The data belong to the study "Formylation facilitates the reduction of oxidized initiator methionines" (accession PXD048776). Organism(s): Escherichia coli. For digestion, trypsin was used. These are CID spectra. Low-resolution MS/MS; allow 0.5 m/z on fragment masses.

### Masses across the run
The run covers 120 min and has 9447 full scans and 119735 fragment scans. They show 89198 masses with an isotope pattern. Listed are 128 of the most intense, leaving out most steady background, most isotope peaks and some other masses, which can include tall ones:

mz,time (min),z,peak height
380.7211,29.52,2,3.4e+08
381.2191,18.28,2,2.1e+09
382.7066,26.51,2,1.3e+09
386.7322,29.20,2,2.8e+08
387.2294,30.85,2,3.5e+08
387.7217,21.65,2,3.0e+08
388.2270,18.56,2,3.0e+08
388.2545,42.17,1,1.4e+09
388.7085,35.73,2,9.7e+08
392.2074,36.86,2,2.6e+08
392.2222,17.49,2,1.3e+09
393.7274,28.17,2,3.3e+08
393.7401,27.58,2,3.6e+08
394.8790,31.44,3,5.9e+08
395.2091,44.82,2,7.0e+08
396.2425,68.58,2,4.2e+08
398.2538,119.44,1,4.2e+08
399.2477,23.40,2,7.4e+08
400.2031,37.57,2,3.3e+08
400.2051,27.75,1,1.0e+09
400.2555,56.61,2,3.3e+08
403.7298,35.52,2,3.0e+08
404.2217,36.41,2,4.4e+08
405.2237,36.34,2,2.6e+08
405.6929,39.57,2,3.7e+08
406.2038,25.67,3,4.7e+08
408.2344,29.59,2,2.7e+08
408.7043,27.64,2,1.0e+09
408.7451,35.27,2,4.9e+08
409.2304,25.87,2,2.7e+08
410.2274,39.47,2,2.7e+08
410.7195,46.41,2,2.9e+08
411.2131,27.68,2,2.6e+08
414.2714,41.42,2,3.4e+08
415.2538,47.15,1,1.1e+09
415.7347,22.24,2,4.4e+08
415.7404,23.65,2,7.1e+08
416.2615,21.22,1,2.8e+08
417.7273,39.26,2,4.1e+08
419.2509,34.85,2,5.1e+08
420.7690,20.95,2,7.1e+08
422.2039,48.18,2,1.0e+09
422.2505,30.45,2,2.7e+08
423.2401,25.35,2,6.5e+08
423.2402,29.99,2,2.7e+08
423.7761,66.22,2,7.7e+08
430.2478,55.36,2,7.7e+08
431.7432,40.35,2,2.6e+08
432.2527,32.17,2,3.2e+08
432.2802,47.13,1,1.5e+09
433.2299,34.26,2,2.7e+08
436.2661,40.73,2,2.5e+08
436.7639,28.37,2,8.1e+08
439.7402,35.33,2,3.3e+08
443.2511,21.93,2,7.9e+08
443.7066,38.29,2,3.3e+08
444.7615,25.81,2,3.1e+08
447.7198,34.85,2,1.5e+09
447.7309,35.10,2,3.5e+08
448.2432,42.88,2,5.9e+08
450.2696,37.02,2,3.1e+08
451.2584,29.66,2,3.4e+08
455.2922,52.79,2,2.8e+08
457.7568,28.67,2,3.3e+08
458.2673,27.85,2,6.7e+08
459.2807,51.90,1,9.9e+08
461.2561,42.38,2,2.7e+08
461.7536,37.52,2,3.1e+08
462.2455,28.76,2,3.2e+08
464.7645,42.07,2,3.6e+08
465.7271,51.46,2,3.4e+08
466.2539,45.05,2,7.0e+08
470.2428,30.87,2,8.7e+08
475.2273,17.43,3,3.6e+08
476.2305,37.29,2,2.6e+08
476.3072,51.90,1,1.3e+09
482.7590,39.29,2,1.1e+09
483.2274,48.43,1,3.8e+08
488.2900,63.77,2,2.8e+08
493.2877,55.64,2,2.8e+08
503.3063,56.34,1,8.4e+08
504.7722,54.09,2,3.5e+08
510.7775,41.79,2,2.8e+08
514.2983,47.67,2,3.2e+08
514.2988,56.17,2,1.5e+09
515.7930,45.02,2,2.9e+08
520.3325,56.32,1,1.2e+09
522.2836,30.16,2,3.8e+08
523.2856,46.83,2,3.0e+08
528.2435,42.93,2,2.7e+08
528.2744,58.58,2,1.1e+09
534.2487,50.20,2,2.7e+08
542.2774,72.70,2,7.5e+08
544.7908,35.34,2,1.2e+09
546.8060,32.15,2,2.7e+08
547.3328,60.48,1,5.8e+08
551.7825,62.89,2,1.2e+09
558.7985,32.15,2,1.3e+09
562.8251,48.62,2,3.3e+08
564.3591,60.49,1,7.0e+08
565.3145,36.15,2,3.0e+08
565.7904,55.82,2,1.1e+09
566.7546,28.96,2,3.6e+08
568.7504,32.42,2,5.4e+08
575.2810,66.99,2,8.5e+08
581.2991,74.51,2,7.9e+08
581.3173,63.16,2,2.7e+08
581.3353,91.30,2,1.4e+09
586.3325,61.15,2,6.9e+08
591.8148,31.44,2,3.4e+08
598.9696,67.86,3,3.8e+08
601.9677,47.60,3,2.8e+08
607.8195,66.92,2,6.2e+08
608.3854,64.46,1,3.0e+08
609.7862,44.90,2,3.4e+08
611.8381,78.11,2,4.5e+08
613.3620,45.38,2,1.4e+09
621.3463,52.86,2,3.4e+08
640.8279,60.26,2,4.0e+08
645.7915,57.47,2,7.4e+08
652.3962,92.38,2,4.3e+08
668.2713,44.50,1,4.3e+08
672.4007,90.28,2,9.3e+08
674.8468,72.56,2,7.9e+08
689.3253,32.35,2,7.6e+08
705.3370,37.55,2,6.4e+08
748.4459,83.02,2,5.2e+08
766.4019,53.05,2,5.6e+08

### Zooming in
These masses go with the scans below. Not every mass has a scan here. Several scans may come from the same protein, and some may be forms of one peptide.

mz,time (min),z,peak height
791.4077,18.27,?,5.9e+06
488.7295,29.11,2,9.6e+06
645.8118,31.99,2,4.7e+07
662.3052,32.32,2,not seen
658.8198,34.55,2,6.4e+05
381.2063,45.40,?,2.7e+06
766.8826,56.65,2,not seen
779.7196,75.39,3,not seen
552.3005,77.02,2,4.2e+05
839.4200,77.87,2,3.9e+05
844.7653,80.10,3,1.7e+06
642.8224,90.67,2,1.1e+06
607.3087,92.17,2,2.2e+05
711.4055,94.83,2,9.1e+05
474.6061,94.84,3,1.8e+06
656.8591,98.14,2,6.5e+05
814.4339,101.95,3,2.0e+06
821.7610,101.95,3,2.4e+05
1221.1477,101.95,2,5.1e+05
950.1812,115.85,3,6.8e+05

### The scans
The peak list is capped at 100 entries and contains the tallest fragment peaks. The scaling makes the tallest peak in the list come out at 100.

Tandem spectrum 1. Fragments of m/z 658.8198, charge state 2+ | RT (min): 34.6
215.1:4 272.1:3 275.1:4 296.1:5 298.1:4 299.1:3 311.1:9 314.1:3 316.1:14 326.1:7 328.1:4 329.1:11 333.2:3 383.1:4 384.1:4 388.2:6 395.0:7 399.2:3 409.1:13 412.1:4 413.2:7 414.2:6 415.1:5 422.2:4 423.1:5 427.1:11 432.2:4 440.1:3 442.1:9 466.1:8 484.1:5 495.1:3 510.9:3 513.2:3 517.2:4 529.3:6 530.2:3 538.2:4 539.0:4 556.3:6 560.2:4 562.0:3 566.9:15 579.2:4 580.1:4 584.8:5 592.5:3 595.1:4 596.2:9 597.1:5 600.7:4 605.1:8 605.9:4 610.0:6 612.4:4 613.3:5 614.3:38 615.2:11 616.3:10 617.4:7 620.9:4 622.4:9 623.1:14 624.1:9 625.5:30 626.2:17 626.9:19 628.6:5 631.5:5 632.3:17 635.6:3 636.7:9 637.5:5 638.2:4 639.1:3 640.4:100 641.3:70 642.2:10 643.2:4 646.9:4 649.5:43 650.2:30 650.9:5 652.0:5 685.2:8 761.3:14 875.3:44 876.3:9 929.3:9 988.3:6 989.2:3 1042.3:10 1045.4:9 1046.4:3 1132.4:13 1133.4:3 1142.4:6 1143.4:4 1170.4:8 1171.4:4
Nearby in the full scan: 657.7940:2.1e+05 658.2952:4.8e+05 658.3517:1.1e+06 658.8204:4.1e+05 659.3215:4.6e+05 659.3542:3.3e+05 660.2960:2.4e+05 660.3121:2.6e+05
Assigned peaks:
mz,ion
272.1,b3
275.1,y2
311.1,b4-H2O
329.1,b4
388.2,y3
442.1,b5
517.2,y4
538.2,b6-H2O
556.3,b6
566.9,y10(2+)
614.3,y5-H2O
632.3,y5
649.5,precursor-H2O(2+)
685.2,b7
761.3,y6
875.3,y7
876.3,y7 M+1
929.3,b9
1042.3,b10
1045.4,y9
1046.4,y9 M+1
1132.4,y10
1133.4,y10 M+1
1142.4,a11
1170.4,b11
1171.4,b11 M+1
Match: [+26.0157]-ASSGLNEDEIQK [0.80]
From: Chaperone protein DnaK (dnaK, P0A6Z0), if the peptide is right

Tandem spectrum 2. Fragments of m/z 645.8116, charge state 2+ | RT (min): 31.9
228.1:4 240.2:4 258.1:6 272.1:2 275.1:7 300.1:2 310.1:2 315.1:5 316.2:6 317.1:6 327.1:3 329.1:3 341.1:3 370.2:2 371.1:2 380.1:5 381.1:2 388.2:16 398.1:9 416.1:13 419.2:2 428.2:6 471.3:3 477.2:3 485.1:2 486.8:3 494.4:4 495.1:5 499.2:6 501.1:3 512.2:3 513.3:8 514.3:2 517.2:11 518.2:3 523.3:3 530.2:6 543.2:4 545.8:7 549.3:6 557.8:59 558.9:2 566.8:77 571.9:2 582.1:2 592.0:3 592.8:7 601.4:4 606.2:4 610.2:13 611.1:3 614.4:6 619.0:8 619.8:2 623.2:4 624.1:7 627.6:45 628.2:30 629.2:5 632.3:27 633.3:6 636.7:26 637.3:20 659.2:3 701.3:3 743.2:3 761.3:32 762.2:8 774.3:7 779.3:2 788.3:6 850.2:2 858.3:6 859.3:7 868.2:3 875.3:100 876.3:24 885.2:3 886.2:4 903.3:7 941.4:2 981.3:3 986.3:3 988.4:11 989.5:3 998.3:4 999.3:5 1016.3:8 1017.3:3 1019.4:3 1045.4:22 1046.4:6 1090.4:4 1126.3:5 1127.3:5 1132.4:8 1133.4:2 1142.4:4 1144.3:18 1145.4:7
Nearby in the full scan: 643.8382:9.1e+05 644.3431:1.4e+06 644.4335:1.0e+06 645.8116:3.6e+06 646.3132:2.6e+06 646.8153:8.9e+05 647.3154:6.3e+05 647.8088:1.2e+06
Assigned peaks:
mz,ion
371.1,y3-NH3
388.2,y3
398.1,b5-H2O
416.1,b5
512.2,b6-H2O
517.2,y4
518.2,y4 M+1
530.2,b6
557.8,y10-H2O(2+)
566.8,y10(2+)
610.2,y11(2+)
632.3,y5
633.3,y5 M+1
636.7,precursor-H2O(2+)
659.2,b7
743.2,y6-H2O
761.3,y6
762.2,y6 M+1
774.3,b8
858.3,y7-NH3
875.3,y7
876.3,y7 M+1
885.2,b9-H2O
886.2,b9-NH3
903.3,b9
988.4,y8
989.5,y8 M+1
998.3,b10-H2O
999.3,b10-NH3
1016.3,b10
1017.3,b10 M+1
1045.4,y9
1046.4,y9 M+1
1126.3,b11-H2O
1127.3,b11-NH3
1132.4,y10
1133.4,y10 M+1
1144.3,b11
1145.4,b11 M+1
Match: ASSGLNEDEIQK [0.99]
From: Chaperone protein DnaK (dnaK, P0A6Z0)

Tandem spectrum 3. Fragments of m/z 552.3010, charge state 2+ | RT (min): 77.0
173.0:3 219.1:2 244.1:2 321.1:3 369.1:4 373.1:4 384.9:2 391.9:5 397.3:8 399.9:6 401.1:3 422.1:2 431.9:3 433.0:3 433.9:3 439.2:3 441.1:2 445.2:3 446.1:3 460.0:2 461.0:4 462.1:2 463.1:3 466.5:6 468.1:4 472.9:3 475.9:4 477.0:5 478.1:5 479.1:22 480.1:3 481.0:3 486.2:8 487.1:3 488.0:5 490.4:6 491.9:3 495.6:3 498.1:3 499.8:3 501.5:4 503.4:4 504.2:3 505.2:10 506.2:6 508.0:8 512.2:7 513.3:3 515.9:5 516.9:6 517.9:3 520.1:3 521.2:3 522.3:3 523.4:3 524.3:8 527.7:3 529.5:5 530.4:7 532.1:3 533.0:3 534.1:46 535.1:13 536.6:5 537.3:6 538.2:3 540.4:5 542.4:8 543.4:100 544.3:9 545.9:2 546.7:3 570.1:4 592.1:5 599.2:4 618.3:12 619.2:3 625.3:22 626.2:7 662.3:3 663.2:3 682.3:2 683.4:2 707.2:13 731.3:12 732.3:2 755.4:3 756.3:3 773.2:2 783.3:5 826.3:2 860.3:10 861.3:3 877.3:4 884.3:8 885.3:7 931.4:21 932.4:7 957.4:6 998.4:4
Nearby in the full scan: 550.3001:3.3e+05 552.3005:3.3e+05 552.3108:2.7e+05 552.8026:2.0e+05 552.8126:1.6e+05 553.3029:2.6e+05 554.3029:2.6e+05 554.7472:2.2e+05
Assigned peaks:
mz,ion
321.1,y3
369.1,a4
397.3,b4
422.1,y4
479.1,y5
480.1,y5 M+1
512.2,b5
513.3,b5 M+1
543.4,precursor-H2O(2+)
592.1,y6
625.3,b6
626.2,b6 M+1
682.3,b7
707.2,y7
783.3,b8
860.3,y9-NH3
861.3,y9-NH3 M+1
877.3,y9
998.4,b10
Match: IIGIDLGTTNS [0.99]
From: Chaperone protein DnaK (dnaK, P0A6Z0)

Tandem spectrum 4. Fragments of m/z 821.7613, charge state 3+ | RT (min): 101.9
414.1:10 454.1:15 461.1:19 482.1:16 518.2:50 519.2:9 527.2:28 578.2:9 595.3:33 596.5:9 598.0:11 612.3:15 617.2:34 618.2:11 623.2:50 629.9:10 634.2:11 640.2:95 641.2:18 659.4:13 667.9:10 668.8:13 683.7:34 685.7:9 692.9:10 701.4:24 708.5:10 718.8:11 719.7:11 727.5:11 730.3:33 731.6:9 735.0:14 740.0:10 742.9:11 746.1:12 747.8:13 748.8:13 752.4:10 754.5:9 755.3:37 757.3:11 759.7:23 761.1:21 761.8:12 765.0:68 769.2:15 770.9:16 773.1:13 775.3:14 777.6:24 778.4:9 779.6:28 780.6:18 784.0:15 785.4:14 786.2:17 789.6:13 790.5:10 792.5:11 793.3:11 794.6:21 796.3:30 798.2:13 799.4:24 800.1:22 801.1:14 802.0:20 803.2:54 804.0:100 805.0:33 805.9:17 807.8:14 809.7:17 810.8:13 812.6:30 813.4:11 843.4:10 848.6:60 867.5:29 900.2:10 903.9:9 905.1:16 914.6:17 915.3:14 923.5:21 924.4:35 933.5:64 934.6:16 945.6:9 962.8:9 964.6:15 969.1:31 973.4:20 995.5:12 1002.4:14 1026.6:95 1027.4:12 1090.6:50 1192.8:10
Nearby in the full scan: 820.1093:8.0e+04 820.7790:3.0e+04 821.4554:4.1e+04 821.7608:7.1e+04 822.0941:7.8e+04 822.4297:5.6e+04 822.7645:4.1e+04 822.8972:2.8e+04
Assigned peaks:
mz,ion
461.1,y4
518.2,y5
519.2,y5 M+1
527.2,b5
617.2,y6
618.2,y6 M+1
730.3,y7
755.3,y14(2+)
843.4,y8
848.6,y16(2+)
867.5,b17(2+)
905.1,y17(2+)
933.5,y18(2+)
969.1,y19(2+)
973.4,b19(2+)
1026.6,y20(2+)
1090.6,y21(2+)
Match: VALQDAGLSVSDIDDVILVGGQTR, carrying a sodium ion in place of a proton (+21.982 Da) at an undetermined site [0.90]
From: Chaperone protein DnaK (dnaK, P0A6Z0)

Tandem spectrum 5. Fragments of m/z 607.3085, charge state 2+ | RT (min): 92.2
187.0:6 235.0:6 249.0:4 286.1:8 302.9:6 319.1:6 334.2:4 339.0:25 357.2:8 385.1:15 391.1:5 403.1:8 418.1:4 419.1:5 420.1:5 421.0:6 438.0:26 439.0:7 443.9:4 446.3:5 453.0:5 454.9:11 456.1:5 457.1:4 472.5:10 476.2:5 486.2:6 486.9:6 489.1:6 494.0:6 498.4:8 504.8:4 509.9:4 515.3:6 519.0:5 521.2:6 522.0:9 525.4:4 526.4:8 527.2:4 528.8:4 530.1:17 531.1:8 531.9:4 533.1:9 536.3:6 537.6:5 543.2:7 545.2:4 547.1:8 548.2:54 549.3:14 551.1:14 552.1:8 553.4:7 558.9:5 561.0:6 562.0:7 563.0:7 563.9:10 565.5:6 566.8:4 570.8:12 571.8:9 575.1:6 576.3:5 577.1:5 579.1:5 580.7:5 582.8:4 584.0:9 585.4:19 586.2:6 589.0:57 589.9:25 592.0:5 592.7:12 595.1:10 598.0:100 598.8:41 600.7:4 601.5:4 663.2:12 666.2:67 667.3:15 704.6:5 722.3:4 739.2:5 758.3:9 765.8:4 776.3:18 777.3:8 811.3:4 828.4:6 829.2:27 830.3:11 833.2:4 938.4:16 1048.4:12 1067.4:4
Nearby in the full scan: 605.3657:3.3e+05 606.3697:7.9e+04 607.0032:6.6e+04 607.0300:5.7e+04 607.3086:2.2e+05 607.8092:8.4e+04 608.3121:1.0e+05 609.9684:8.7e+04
Assigned peaks:
mz,ion
187.0,a2
286.1,b3
357.2,a4
385.1,b4
420.1,y5-H2O
438.0,y5
439.0,y5 M+1
530.1,b5-H2O
531.1,b5-H2O M+1
533.1,y6-H2O
548.2,b5
549.3,b5 M+1
551.1,y6
598.0,precursor-H2O(2+)
663.2,b6
666.2,y7
667.3,y7 M+1
758.3,b7-H2O
776.3,b7
777.3,b7 M+1
811.3,y8-H2O
829.2,y8
830.3,y8 M+1
833.2,b8
1048.4,b11
Match: TIAVYDLGGGTF [0.99]
From: Chaperone protein DnaK (dnaK, P0A6Z0)

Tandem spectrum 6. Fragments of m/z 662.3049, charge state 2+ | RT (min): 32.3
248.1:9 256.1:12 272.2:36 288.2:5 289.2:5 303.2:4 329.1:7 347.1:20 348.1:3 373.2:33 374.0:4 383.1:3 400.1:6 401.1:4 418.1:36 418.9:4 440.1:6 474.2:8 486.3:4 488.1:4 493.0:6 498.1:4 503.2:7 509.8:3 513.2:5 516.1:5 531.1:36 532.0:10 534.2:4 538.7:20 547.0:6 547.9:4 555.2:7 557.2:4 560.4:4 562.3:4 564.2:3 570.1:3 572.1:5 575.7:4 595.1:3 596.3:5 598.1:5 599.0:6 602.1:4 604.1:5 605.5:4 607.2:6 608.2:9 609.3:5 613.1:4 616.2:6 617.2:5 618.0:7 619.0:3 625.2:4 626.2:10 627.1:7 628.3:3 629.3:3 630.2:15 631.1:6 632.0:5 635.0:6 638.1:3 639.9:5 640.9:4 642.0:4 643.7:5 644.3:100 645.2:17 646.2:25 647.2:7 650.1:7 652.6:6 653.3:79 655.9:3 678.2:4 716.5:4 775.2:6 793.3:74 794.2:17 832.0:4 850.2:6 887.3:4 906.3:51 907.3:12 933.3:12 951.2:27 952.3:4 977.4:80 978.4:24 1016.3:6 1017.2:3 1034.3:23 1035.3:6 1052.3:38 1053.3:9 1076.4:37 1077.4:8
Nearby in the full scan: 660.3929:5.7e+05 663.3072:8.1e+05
Assigned peaks:
mz,ion
248.1,b2
272.2,y2
329.1,b3-H2O
347.1,b3
373.2,y3
374.0,y3 M+1
400.1,b4-H2O
418.1,b4
418.9,b4 M+1
474.2,y4
503.2,a5
531.1,b5 or y5
538.7,y10(2+)
646.2,y6
647.2,y6 M+1
653.3,precursor-H2O(2+)
678.2,b6
793.3,y7
794.2,y7 M+1
850.2,b8
906.3,y8
907.3,y8 M+1
933.3,b9-H2O
951.2,b9
952.3,b9 M+1
977.4,y9
978.4,y9 M+1
1034.3,b10-H2O
1035.3,b10-H2O M+1
1052.3,b10
1053.3,b10 M+1
1076.4,y10
1077.4,y10 M+1
Match: SC[+57.0215]VAIM[+15.9949]DGTTPR [0.99]
From: Chaperone protein DnaK (dnaK, P0A6Z0)

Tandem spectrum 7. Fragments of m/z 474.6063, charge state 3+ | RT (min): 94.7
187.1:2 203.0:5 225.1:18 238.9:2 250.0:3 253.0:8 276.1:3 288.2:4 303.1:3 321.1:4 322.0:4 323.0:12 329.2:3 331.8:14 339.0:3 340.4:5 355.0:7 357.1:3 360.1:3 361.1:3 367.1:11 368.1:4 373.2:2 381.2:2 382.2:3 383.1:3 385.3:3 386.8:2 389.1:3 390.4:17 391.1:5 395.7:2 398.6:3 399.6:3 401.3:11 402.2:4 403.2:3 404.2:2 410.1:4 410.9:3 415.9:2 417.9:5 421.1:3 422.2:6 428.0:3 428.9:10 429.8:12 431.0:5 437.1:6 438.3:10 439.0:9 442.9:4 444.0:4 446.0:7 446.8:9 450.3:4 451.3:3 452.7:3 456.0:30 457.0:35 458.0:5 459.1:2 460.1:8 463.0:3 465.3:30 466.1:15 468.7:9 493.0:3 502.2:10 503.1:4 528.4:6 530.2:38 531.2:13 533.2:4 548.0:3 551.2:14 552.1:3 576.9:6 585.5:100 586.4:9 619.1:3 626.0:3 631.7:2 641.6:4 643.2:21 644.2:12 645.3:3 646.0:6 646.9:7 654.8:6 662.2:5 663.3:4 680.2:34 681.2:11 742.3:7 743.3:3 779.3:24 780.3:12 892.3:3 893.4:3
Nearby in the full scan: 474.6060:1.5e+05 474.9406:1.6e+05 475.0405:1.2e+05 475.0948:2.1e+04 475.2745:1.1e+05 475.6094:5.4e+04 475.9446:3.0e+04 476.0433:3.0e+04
Assigned peaks:
mz,ion
225.1,a2
253.0,b2
331.8,y5-H2O(2+)
367.1,b3
368.1,b3 M+1
390.4,y6(2+)
422.2,y3
446.8,y7(2+)
468.7,precursor-H2O(3+)
502.2,a4
530.2,b4
531.2,b4 M+1
533.2,y4-H2O
551.2,y4
552.1,y4 M+1
585.5,y9(2+)
643.2,b5
644.2,b5 M+1
680.2,y5
681.2,y5 M+1
742.3,b6
743.3,b6 M+1
779.3,y6
780.3,y6 M+1
Match: [+26.0157]-LINYLVEEFKK [0.90]
From: Chaperone protein DnaK (dnaK, P0A6Z0)

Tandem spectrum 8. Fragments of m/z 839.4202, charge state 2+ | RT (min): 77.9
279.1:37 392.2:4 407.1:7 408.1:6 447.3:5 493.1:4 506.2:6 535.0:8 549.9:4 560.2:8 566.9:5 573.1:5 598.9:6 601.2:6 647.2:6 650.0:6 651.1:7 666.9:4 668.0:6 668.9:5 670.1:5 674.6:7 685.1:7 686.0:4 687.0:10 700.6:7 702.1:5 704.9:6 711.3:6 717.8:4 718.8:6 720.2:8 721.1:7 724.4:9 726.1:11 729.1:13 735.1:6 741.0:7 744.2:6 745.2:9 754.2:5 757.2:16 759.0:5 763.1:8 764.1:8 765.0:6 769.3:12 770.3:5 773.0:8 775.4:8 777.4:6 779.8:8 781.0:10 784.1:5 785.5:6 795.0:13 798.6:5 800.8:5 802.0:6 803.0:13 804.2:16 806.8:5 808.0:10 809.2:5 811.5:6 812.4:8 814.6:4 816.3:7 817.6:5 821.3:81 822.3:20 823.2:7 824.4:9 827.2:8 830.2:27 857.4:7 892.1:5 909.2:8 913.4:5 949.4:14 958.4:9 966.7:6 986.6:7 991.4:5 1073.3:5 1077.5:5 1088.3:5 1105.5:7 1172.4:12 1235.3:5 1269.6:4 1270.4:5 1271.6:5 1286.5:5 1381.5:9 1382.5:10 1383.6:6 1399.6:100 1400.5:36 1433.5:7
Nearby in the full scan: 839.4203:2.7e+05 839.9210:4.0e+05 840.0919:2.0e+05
Assigned peaks:
mz,ion
279.1,y2
392.2,y3
506.2,y4
601.2,b6
711.3,b7-H2O
720.2,y6
804.2,y7-NH3
821.3,y7
822.3,y7 M+1
830.2,precursor-H2O(2+)
857.4,b8
949.4,y8
958.4,b9
1073.3,b10
1077.5,y9
1172.4,b11
1269.6,b12-NH3
1286.5,b12
1381.5,b13-H2O
1382.5,b13-NH3
1383.6,b13-NH3 M+1
1399.6,b13
1400.5,b13 M+1
Match: IELSSAQQTDVNLPY [0.99]
From: Chaperone protein DnaK (dnaK, P0A6Z0)

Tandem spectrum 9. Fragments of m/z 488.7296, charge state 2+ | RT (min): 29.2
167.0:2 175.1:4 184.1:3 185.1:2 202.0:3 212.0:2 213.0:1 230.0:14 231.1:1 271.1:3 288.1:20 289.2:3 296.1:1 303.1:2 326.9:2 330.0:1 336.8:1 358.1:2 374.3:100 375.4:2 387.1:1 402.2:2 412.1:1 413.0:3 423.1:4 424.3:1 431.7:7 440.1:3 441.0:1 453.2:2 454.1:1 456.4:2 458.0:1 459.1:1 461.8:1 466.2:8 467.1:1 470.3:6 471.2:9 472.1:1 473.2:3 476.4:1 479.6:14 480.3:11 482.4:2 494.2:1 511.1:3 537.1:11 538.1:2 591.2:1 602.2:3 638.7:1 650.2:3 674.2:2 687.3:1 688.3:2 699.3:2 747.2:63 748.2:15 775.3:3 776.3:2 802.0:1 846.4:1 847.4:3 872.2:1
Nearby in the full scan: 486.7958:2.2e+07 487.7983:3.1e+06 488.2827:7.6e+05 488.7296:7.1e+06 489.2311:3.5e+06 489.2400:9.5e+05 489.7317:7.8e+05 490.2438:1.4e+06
Assigned peaks:
mz,ion
175.1,y1
202.0,a2
212.0,b2-H2O
230.0,b2
303.1,y2
374.3,y6(2+)
423.1,b4-NH3
431.7,y7(2+)
440.1,b4
466.2,y3
467.1,y3 M+1
479.6,precursor-H2O(2+)
511.1,b5
537.1,y4
538.1,y4 M+1
650.2,y5
747.2,y6
748.2,y6 M+1
Match: NDPLAM[+31.9898]QR [0.90]
From: Chaperone protein DnaK (dnaK, P0A6Z0)

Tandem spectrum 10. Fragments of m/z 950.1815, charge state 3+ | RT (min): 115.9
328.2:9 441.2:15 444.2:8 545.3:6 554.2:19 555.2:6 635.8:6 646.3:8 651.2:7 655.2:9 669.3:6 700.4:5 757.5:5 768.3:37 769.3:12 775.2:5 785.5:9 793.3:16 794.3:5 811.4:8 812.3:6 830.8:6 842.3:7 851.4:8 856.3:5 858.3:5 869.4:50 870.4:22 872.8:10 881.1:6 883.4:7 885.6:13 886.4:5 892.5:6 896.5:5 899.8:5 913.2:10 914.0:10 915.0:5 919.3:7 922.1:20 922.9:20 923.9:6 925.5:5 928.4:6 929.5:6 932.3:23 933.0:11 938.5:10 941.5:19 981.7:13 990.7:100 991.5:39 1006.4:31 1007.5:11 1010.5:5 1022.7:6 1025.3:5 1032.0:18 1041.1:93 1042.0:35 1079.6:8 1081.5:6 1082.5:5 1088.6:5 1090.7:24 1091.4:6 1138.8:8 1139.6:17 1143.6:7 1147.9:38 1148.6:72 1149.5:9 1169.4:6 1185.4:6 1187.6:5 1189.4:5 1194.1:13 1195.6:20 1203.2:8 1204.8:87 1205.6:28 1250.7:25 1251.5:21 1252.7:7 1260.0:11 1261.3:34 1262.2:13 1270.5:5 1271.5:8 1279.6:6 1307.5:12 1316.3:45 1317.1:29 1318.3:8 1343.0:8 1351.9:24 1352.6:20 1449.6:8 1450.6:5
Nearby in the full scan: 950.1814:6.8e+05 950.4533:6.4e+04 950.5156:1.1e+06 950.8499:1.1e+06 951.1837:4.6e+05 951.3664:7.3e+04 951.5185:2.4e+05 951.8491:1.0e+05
Assigned peaks:
mz,ion
328.2,b3
441.2,b4
444.2,y4
545.3,y5
554.2,b5
555.2,b5 M+1
635.8,y12(2+)
646.3,y6
651.2,b6-H2O
669.3,b6
700.4,y13(2+)
768.3,b7
769.3,b7 M+1
785.5,y15(2+)
793.3,y7
794.3,y7 M+1
851.4,b8-H2O
869.4,b8
870.4,b8 M+1
885.6,y17(2+)
892.5,y8
922.1,b17(2+)
938.5,a9
981.7,y19-H2O(2+)
990.7,y19(2+)
1006.4,y10
1007.5,y10 M+1
1032.0,y20-H2O(2+)
1041.1,y20(2+)
1079.6,b10
1090.7,y21(2+)
1147.9,y22(2+)
1169.4,y11
1194.1,b23-H2O(2+)
1195.6,y23-H2O(2+)
1203.2,b23(2+)
1204.8,y23(2+)
1250.7,b24-H2O(2+)
1260.0,b24(2+)
1261.3,y24(2+)
1270.5,y12
1279.6,b12
1316.3,b25(2+)
1351.9,b26(2+)
1449.6,b14
1450.6,b14 M+1
Match: DVLLLDVTPLSLGIETM[+31.9898]GGVM[+15.9949]TTLIAK [0.90]
From: Chaperone protein DnaK (dnaK, P0A6Z0)

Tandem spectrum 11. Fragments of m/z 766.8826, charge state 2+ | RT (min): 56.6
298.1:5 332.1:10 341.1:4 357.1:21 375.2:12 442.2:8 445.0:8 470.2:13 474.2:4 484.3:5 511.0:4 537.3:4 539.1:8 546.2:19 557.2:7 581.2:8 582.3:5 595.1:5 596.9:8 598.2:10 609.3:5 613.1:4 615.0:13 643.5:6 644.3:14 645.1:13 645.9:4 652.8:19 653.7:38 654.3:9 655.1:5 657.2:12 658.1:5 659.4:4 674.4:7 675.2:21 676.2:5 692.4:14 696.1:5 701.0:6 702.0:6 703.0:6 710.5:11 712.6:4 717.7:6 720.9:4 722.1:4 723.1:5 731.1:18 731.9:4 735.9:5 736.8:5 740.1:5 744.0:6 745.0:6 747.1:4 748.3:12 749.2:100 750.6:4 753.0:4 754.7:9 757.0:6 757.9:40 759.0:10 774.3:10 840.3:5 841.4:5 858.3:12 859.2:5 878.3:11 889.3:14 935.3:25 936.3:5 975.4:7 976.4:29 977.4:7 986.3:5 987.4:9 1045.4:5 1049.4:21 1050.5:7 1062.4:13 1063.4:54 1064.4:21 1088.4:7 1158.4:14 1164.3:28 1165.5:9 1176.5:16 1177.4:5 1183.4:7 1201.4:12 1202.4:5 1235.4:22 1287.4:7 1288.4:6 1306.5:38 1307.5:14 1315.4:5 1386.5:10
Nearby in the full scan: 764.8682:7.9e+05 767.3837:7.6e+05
Assigned peaks:
mz,ion
298.1,b3
341.1,a4
357.1,y3-H2O
375.2,y3
474.2,y4
484.3,b5
581.2,b6-NH3
598.2,b6
653.7,y12(2+)
675.2,y5-NH3
676.2,y5-NH3 M+1
710.5,y13(2+)
757.9,precursor-H2O(2+)
841.4,b9
878.3,y7
935.3,y8
936.3,y8 M+1
1049.4,y9
1050.5,y9 M+1
1158.4,b11
1164.3,y10
1165.5,y10 M+1
1235.4,y11
1287.4,b12
1306.5,y12
1307.5,y12 M+1
1386.5,b13
Match: IIAADNGDAW[+31.9898]VEVK [0.90]
From: Chaperone protein DnaK (dnaK, P0A6Z0)

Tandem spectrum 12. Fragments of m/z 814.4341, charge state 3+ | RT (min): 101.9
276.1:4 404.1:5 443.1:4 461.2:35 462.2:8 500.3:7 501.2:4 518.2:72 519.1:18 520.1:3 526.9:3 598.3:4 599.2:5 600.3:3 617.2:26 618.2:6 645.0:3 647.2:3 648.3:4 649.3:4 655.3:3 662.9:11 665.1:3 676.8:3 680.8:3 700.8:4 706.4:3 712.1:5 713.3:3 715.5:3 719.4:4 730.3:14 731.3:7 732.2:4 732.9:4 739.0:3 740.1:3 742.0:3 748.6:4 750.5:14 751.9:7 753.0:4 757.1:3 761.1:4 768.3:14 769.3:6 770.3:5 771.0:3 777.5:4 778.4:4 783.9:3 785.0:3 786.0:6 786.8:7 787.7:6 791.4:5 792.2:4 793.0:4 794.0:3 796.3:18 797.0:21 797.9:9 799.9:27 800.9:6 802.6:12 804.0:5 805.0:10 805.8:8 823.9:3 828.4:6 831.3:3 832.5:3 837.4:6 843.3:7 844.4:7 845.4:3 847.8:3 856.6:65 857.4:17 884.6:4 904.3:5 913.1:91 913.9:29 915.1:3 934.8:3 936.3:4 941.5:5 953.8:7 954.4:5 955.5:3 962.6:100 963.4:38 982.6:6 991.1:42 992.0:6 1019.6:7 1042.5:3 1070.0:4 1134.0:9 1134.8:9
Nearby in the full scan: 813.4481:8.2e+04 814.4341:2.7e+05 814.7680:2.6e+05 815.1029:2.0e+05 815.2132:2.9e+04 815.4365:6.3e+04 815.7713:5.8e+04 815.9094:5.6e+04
Against scan 4, the neutral mass is about 21.98 Da lighter. The peaks in common include that scan's y4, y5, y6 and y7. Shifted by that mass, divided by the ion's charge: that scan's b17(2+) to 856.6, b19(2+) to 962.6.
Assigned peaks:
mz,ion
276.1,y2
404.1,y3
443.1,y4-H2O
461.2,y4
462.2,y4 M+1
518.2,y5
519.1,y5 M+1
598.3,b6
599.2,y6-H2O
617.2,y6
618.2,y6 M+1
655.3,b7
700.8,y13(2+)
730.3,y7
731.3,y7 M+1
750.5,b15(2+)
768.3,b8
769.3,b8 M+1
799.9,b16(2+)
856.6,b17(2+)
913.1,b18(2+)
954.4,b10
955.5,b10 M+1
962.6,b19(2+)
991.1,b20(2+)
1134.0,b23(2+)
Match: VALQDAGLSVSDIDDVILVGGQTR [0.99]
From: Chaperone protein DnaK (dnaK, P0A6Z0)

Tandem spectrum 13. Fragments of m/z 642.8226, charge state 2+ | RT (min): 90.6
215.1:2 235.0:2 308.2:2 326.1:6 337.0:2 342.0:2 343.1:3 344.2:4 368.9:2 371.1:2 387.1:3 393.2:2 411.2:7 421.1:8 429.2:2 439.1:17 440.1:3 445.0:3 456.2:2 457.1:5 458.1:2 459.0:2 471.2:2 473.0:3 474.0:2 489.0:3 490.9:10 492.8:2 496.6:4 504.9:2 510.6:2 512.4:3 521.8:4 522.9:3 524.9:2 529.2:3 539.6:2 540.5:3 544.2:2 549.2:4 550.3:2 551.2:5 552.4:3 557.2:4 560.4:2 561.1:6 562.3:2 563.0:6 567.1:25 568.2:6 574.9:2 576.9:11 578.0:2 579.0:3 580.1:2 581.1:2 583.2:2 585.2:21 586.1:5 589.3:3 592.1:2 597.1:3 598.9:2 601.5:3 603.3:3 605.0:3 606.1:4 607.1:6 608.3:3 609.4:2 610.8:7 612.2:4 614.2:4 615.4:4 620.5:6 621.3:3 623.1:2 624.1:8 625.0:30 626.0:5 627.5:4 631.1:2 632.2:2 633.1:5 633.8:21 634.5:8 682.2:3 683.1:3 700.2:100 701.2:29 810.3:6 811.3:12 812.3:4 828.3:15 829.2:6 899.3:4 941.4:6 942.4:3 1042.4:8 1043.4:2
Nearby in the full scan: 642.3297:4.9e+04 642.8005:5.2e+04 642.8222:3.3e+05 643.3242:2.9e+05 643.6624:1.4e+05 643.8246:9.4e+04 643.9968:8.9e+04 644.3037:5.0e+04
Assigned peaks:
mz,ion
215.1,a2
326.1,b3-H2O
342.0,y2
429.2,a4
439.1,b4-H2O
440.1,b4-H2O M+1
456.2,y3
457.1,b4
458.1,b4 M+1
567.1,b5-H2O
585.2,b5 or y4-H2O
603.3,y4
633.8,precursor-H2O(2+)
700.2,y5
701.2,y5 M+1
811.3,y6-NH3 or b7-H2O
828.3,y6
941.4,y7
942.4,y7 M+1
1042.4,y8
1043.4,y8 M+1
Match: ELTLQPFNHW [0.99]
From: ATP synthase subunit a (atpB, P0AB99)

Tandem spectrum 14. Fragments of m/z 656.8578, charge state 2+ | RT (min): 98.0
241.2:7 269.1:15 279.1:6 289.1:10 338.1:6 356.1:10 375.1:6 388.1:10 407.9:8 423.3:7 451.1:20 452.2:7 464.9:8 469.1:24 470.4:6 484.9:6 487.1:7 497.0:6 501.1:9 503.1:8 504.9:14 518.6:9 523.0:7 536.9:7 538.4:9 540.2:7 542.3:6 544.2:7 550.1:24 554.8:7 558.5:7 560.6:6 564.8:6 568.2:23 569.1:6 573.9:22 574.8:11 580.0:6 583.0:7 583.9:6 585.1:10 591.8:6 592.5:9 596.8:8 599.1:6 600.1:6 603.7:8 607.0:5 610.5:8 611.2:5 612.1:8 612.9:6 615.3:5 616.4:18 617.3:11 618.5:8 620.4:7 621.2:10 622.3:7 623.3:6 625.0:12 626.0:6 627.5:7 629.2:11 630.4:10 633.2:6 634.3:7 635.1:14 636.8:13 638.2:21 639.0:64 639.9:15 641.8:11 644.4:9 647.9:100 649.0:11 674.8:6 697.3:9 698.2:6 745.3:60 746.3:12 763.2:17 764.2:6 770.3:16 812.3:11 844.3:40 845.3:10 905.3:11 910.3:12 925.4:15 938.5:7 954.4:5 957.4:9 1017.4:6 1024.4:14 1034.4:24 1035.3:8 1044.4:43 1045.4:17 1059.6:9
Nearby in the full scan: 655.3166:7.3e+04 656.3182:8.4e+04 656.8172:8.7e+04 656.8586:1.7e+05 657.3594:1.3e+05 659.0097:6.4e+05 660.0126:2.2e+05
Assigned peaks:
mz,ion
269.1,b2
289.1,y2
338.1,b3-H2O
356.1,b3
388.1,y3
451.1,b4-H2O
452.2,b4-H2O M+1
469.1,b4
501.1,y4
540.2,a5
568.2,b5
569.1,b5 M+1
616.4,y5
647.9,precursor-H2O(2+)
697.3,b6
745.3,y6
746.3,y6 M+1
812.3,b7
844.3,y7
845.3,y7 M+1
925.4,b8
957.4,y8
1024.4,b9
1044.4,y9
1045.4,y9 M+1
Match: [+26.0157]-LESLVEDLVNR [0.75]
From: Chaperone protein DnaK (dnaK, P0A6Z0), if the peptide is right

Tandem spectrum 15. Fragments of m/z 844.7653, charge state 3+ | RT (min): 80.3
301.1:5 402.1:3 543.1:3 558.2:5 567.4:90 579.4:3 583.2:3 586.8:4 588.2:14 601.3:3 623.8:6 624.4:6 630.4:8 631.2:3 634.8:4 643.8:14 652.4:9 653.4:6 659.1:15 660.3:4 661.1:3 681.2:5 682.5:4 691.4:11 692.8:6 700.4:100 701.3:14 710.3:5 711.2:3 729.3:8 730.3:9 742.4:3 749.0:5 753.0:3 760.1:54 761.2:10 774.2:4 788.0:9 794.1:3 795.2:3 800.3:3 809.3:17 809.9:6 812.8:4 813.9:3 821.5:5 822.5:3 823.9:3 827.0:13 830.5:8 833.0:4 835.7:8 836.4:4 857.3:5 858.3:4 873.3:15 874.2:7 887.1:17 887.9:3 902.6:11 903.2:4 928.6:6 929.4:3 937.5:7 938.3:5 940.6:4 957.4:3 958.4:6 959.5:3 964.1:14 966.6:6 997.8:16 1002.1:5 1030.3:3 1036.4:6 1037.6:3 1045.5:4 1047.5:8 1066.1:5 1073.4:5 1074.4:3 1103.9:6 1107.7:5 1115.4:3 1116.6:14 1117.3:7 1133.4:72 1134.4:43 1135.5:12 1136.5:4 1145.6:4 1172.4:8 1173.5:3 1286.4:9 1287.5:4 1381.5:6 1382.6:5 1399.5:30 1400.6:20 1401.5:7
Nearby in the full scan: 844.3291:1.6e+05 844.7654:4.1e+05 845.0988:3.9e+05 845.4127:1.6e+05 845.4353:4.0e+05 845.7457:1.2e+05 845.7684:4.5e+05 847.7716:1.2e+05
Against scan 8, this peptide measures about 854.45 Da heavier. Recurring here: that scan's b6, b8, b9, b10, b11, b12 and b13. Shifted by that mass: that scan's y2 to 1133.4 (y11 here).
Assigned peaks:
mz,ion
402.1,y4
567.4,y11(2+)
583.2,b6-H2O
588.2,y6
601.3,b6
623.8,y12(2+)
643.8,b12(2+)
659.1,y7
660.3,y7 M+1
691.4,b13-H2O(2+)
700.4,b13(2+)
729.3,b7
730.3,y14(2+)
760.1,y8
761.2,y8 M+1
788.0,y15(2+)
857.3,b8
873.3,y9
874.2,y9 M+1
887.1,b16(2+)
902.6,y17(2+)
958.4,b9
959.5,b9 M+1
1036.4,y10
1037.6,y10 M+1
1073.4,b10
1074.4,b10 M+1
1115.4,y11-H2O
1116.6,b21(2+)
1133.4,y11
1134.4,y11 M+1
1172.4,b11
1173.5,b11 M+1
1286.4,b12
1287.5,b12 M+1
1381.5,b13-H2O
1382.6,b13-H2O M+1
1399.5,b13
1400.6,b13 M+1
Match: IELSSAQQTDVNLPYITADATGPK [0.99]
From: Chaperone protein DnaK (dnaK, P0A6Z0)

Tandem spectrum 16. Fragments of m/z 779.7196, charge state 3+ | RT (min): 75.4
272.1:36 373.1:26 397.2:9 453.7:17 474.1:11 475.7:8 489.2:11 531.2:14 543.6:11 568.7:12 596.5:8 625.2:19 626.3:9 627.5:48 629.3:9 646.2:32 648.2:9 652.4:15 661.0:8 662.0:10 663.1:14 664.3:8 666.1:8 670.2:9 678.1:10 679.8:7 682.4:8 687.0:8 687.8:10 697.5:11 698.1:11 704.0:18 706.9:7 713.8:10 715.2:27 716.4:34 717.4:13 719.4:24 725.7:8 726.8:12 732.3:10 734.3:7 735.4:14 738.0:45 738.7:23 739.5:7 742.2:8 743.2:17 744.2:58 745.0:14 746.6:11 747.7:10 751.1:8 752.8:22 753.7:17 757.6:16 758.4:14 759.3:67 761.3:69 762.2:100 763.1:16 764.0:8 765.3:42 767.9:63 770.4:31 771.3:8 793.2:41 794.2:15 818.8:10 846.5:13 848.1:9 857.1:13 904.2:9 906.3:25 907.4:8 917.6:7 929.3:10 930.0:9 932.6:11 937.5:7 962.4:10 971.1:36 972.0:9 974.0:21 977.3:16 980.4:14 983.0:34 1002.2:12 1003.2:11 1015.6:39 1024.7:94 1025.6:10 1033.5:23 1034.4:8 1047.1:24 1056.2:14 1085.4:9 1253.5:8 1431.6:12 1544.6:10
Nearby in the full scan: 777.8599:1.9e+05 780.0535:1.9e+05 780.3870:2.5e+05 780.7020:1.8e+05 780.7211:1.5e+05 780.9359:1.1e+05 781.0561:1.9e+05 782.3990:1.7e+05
Compared with scan 3, this peptide measures about 1233.55 Da heavier. The peaks in common include scan 3's b4, b6 and b7.
Assigned peaks:
mz,ion
272.1,y2
373.1,y3
397.2,b4
474.1,y4
531.2,y5
625.2,b6
626.3,b6 M+1
646.2,y6
670.2,y12(2+)
682.4,b7
765.3,b15(2+) or b8-H2O
846.5,b16(2+)
857.1,y16(2+)
932.6,b18(2+)
971.1,y18(2+)
974.0,b19-H2O(2+)
980.4,b10-H2O
983.0,b19(2+)
1024.7,b20-H2O(2+)
1033.5,b20(2+)
1056.2,y20(2+)
1085.4,b11
Match: IIGIDLGTTNSC[+57.0215]VAIM[+31.9898]DGTTPR [0.85]
From: Chaperone protein DnaK (dnaK, P0A6Z0)

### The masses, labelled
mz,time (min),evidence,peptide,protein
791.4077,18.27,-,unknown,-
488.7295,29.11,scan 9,NDPLAM[+31.9898]QR,dnaK
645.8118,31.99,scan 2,ASSGLNEDEIQK,dnaK
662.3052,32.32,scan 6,SC[+57.0215]VAIM[+15.9949]DGTTPR,dnaK
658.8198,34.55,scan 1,[+26.0157]-ASSGLNEDEIQK (uncertain),"dnaK, if the peptide is right"
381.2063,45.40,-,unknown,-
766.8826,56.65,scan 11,IIAADNGDAW[+31.9898]VEVK,dnaK
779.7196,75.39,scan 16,IIGIDLGTTNSC[+57.0215]VAIM[+31.9898]DGTTPR,dnaK
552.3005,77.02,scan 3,IIGIDLGTTNS,dnaK
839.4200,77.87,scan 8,IELSSAQQTDVNLPY,dnaK
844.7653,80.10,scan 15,IELSSAQQTDVNLPYITADATGPK,dnaK
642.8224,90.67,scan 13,ELTLQPFNHW,atpB
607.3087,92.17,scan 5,TIAVYDLGGGTF,dnaK
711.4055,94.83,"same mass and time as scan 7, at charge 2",[+26.0157]-LINYLVEEFKK,dnaK
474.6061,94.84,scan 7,[+26.0157]-LINYLVEEFKK,dnaK
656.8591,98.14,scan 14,[+26.0157]-LESLVEDLVNR (uncertain),"dnaK, if the peptide is right"
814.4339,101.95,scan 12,VALQDAGLSVSDIDDVILVGGQTR,dnaK
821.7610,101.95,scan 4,VALQDAGLSVSDIDDVILVGGQTR + a sodium ion in place of a proton (+21.982 Da) (site open),dnaK
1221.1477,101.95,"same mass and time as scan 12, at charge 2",VALQDAGLSVSDIDDVILVGGQTR,dnaK
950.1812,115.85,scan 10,DVLLLDVTPLSLGIETM[+31.9898]GGVM[+15.9949]TTLIAK,dnaK

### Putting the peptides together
- Scans 2, 3, 4, 5, 6, 7, 8, 9, 10, 11, 12, 15 and 16: 12 peptides of Chaperone protein DnaK (dnaK, P0A6Z0). These scans cover residues 4-25, 93-106, 189-200, 236-246, 254-261, 271-294, 322-345, 388-414 and 503-514 of its 638 residues. Scans 1 and 14 may belong here too.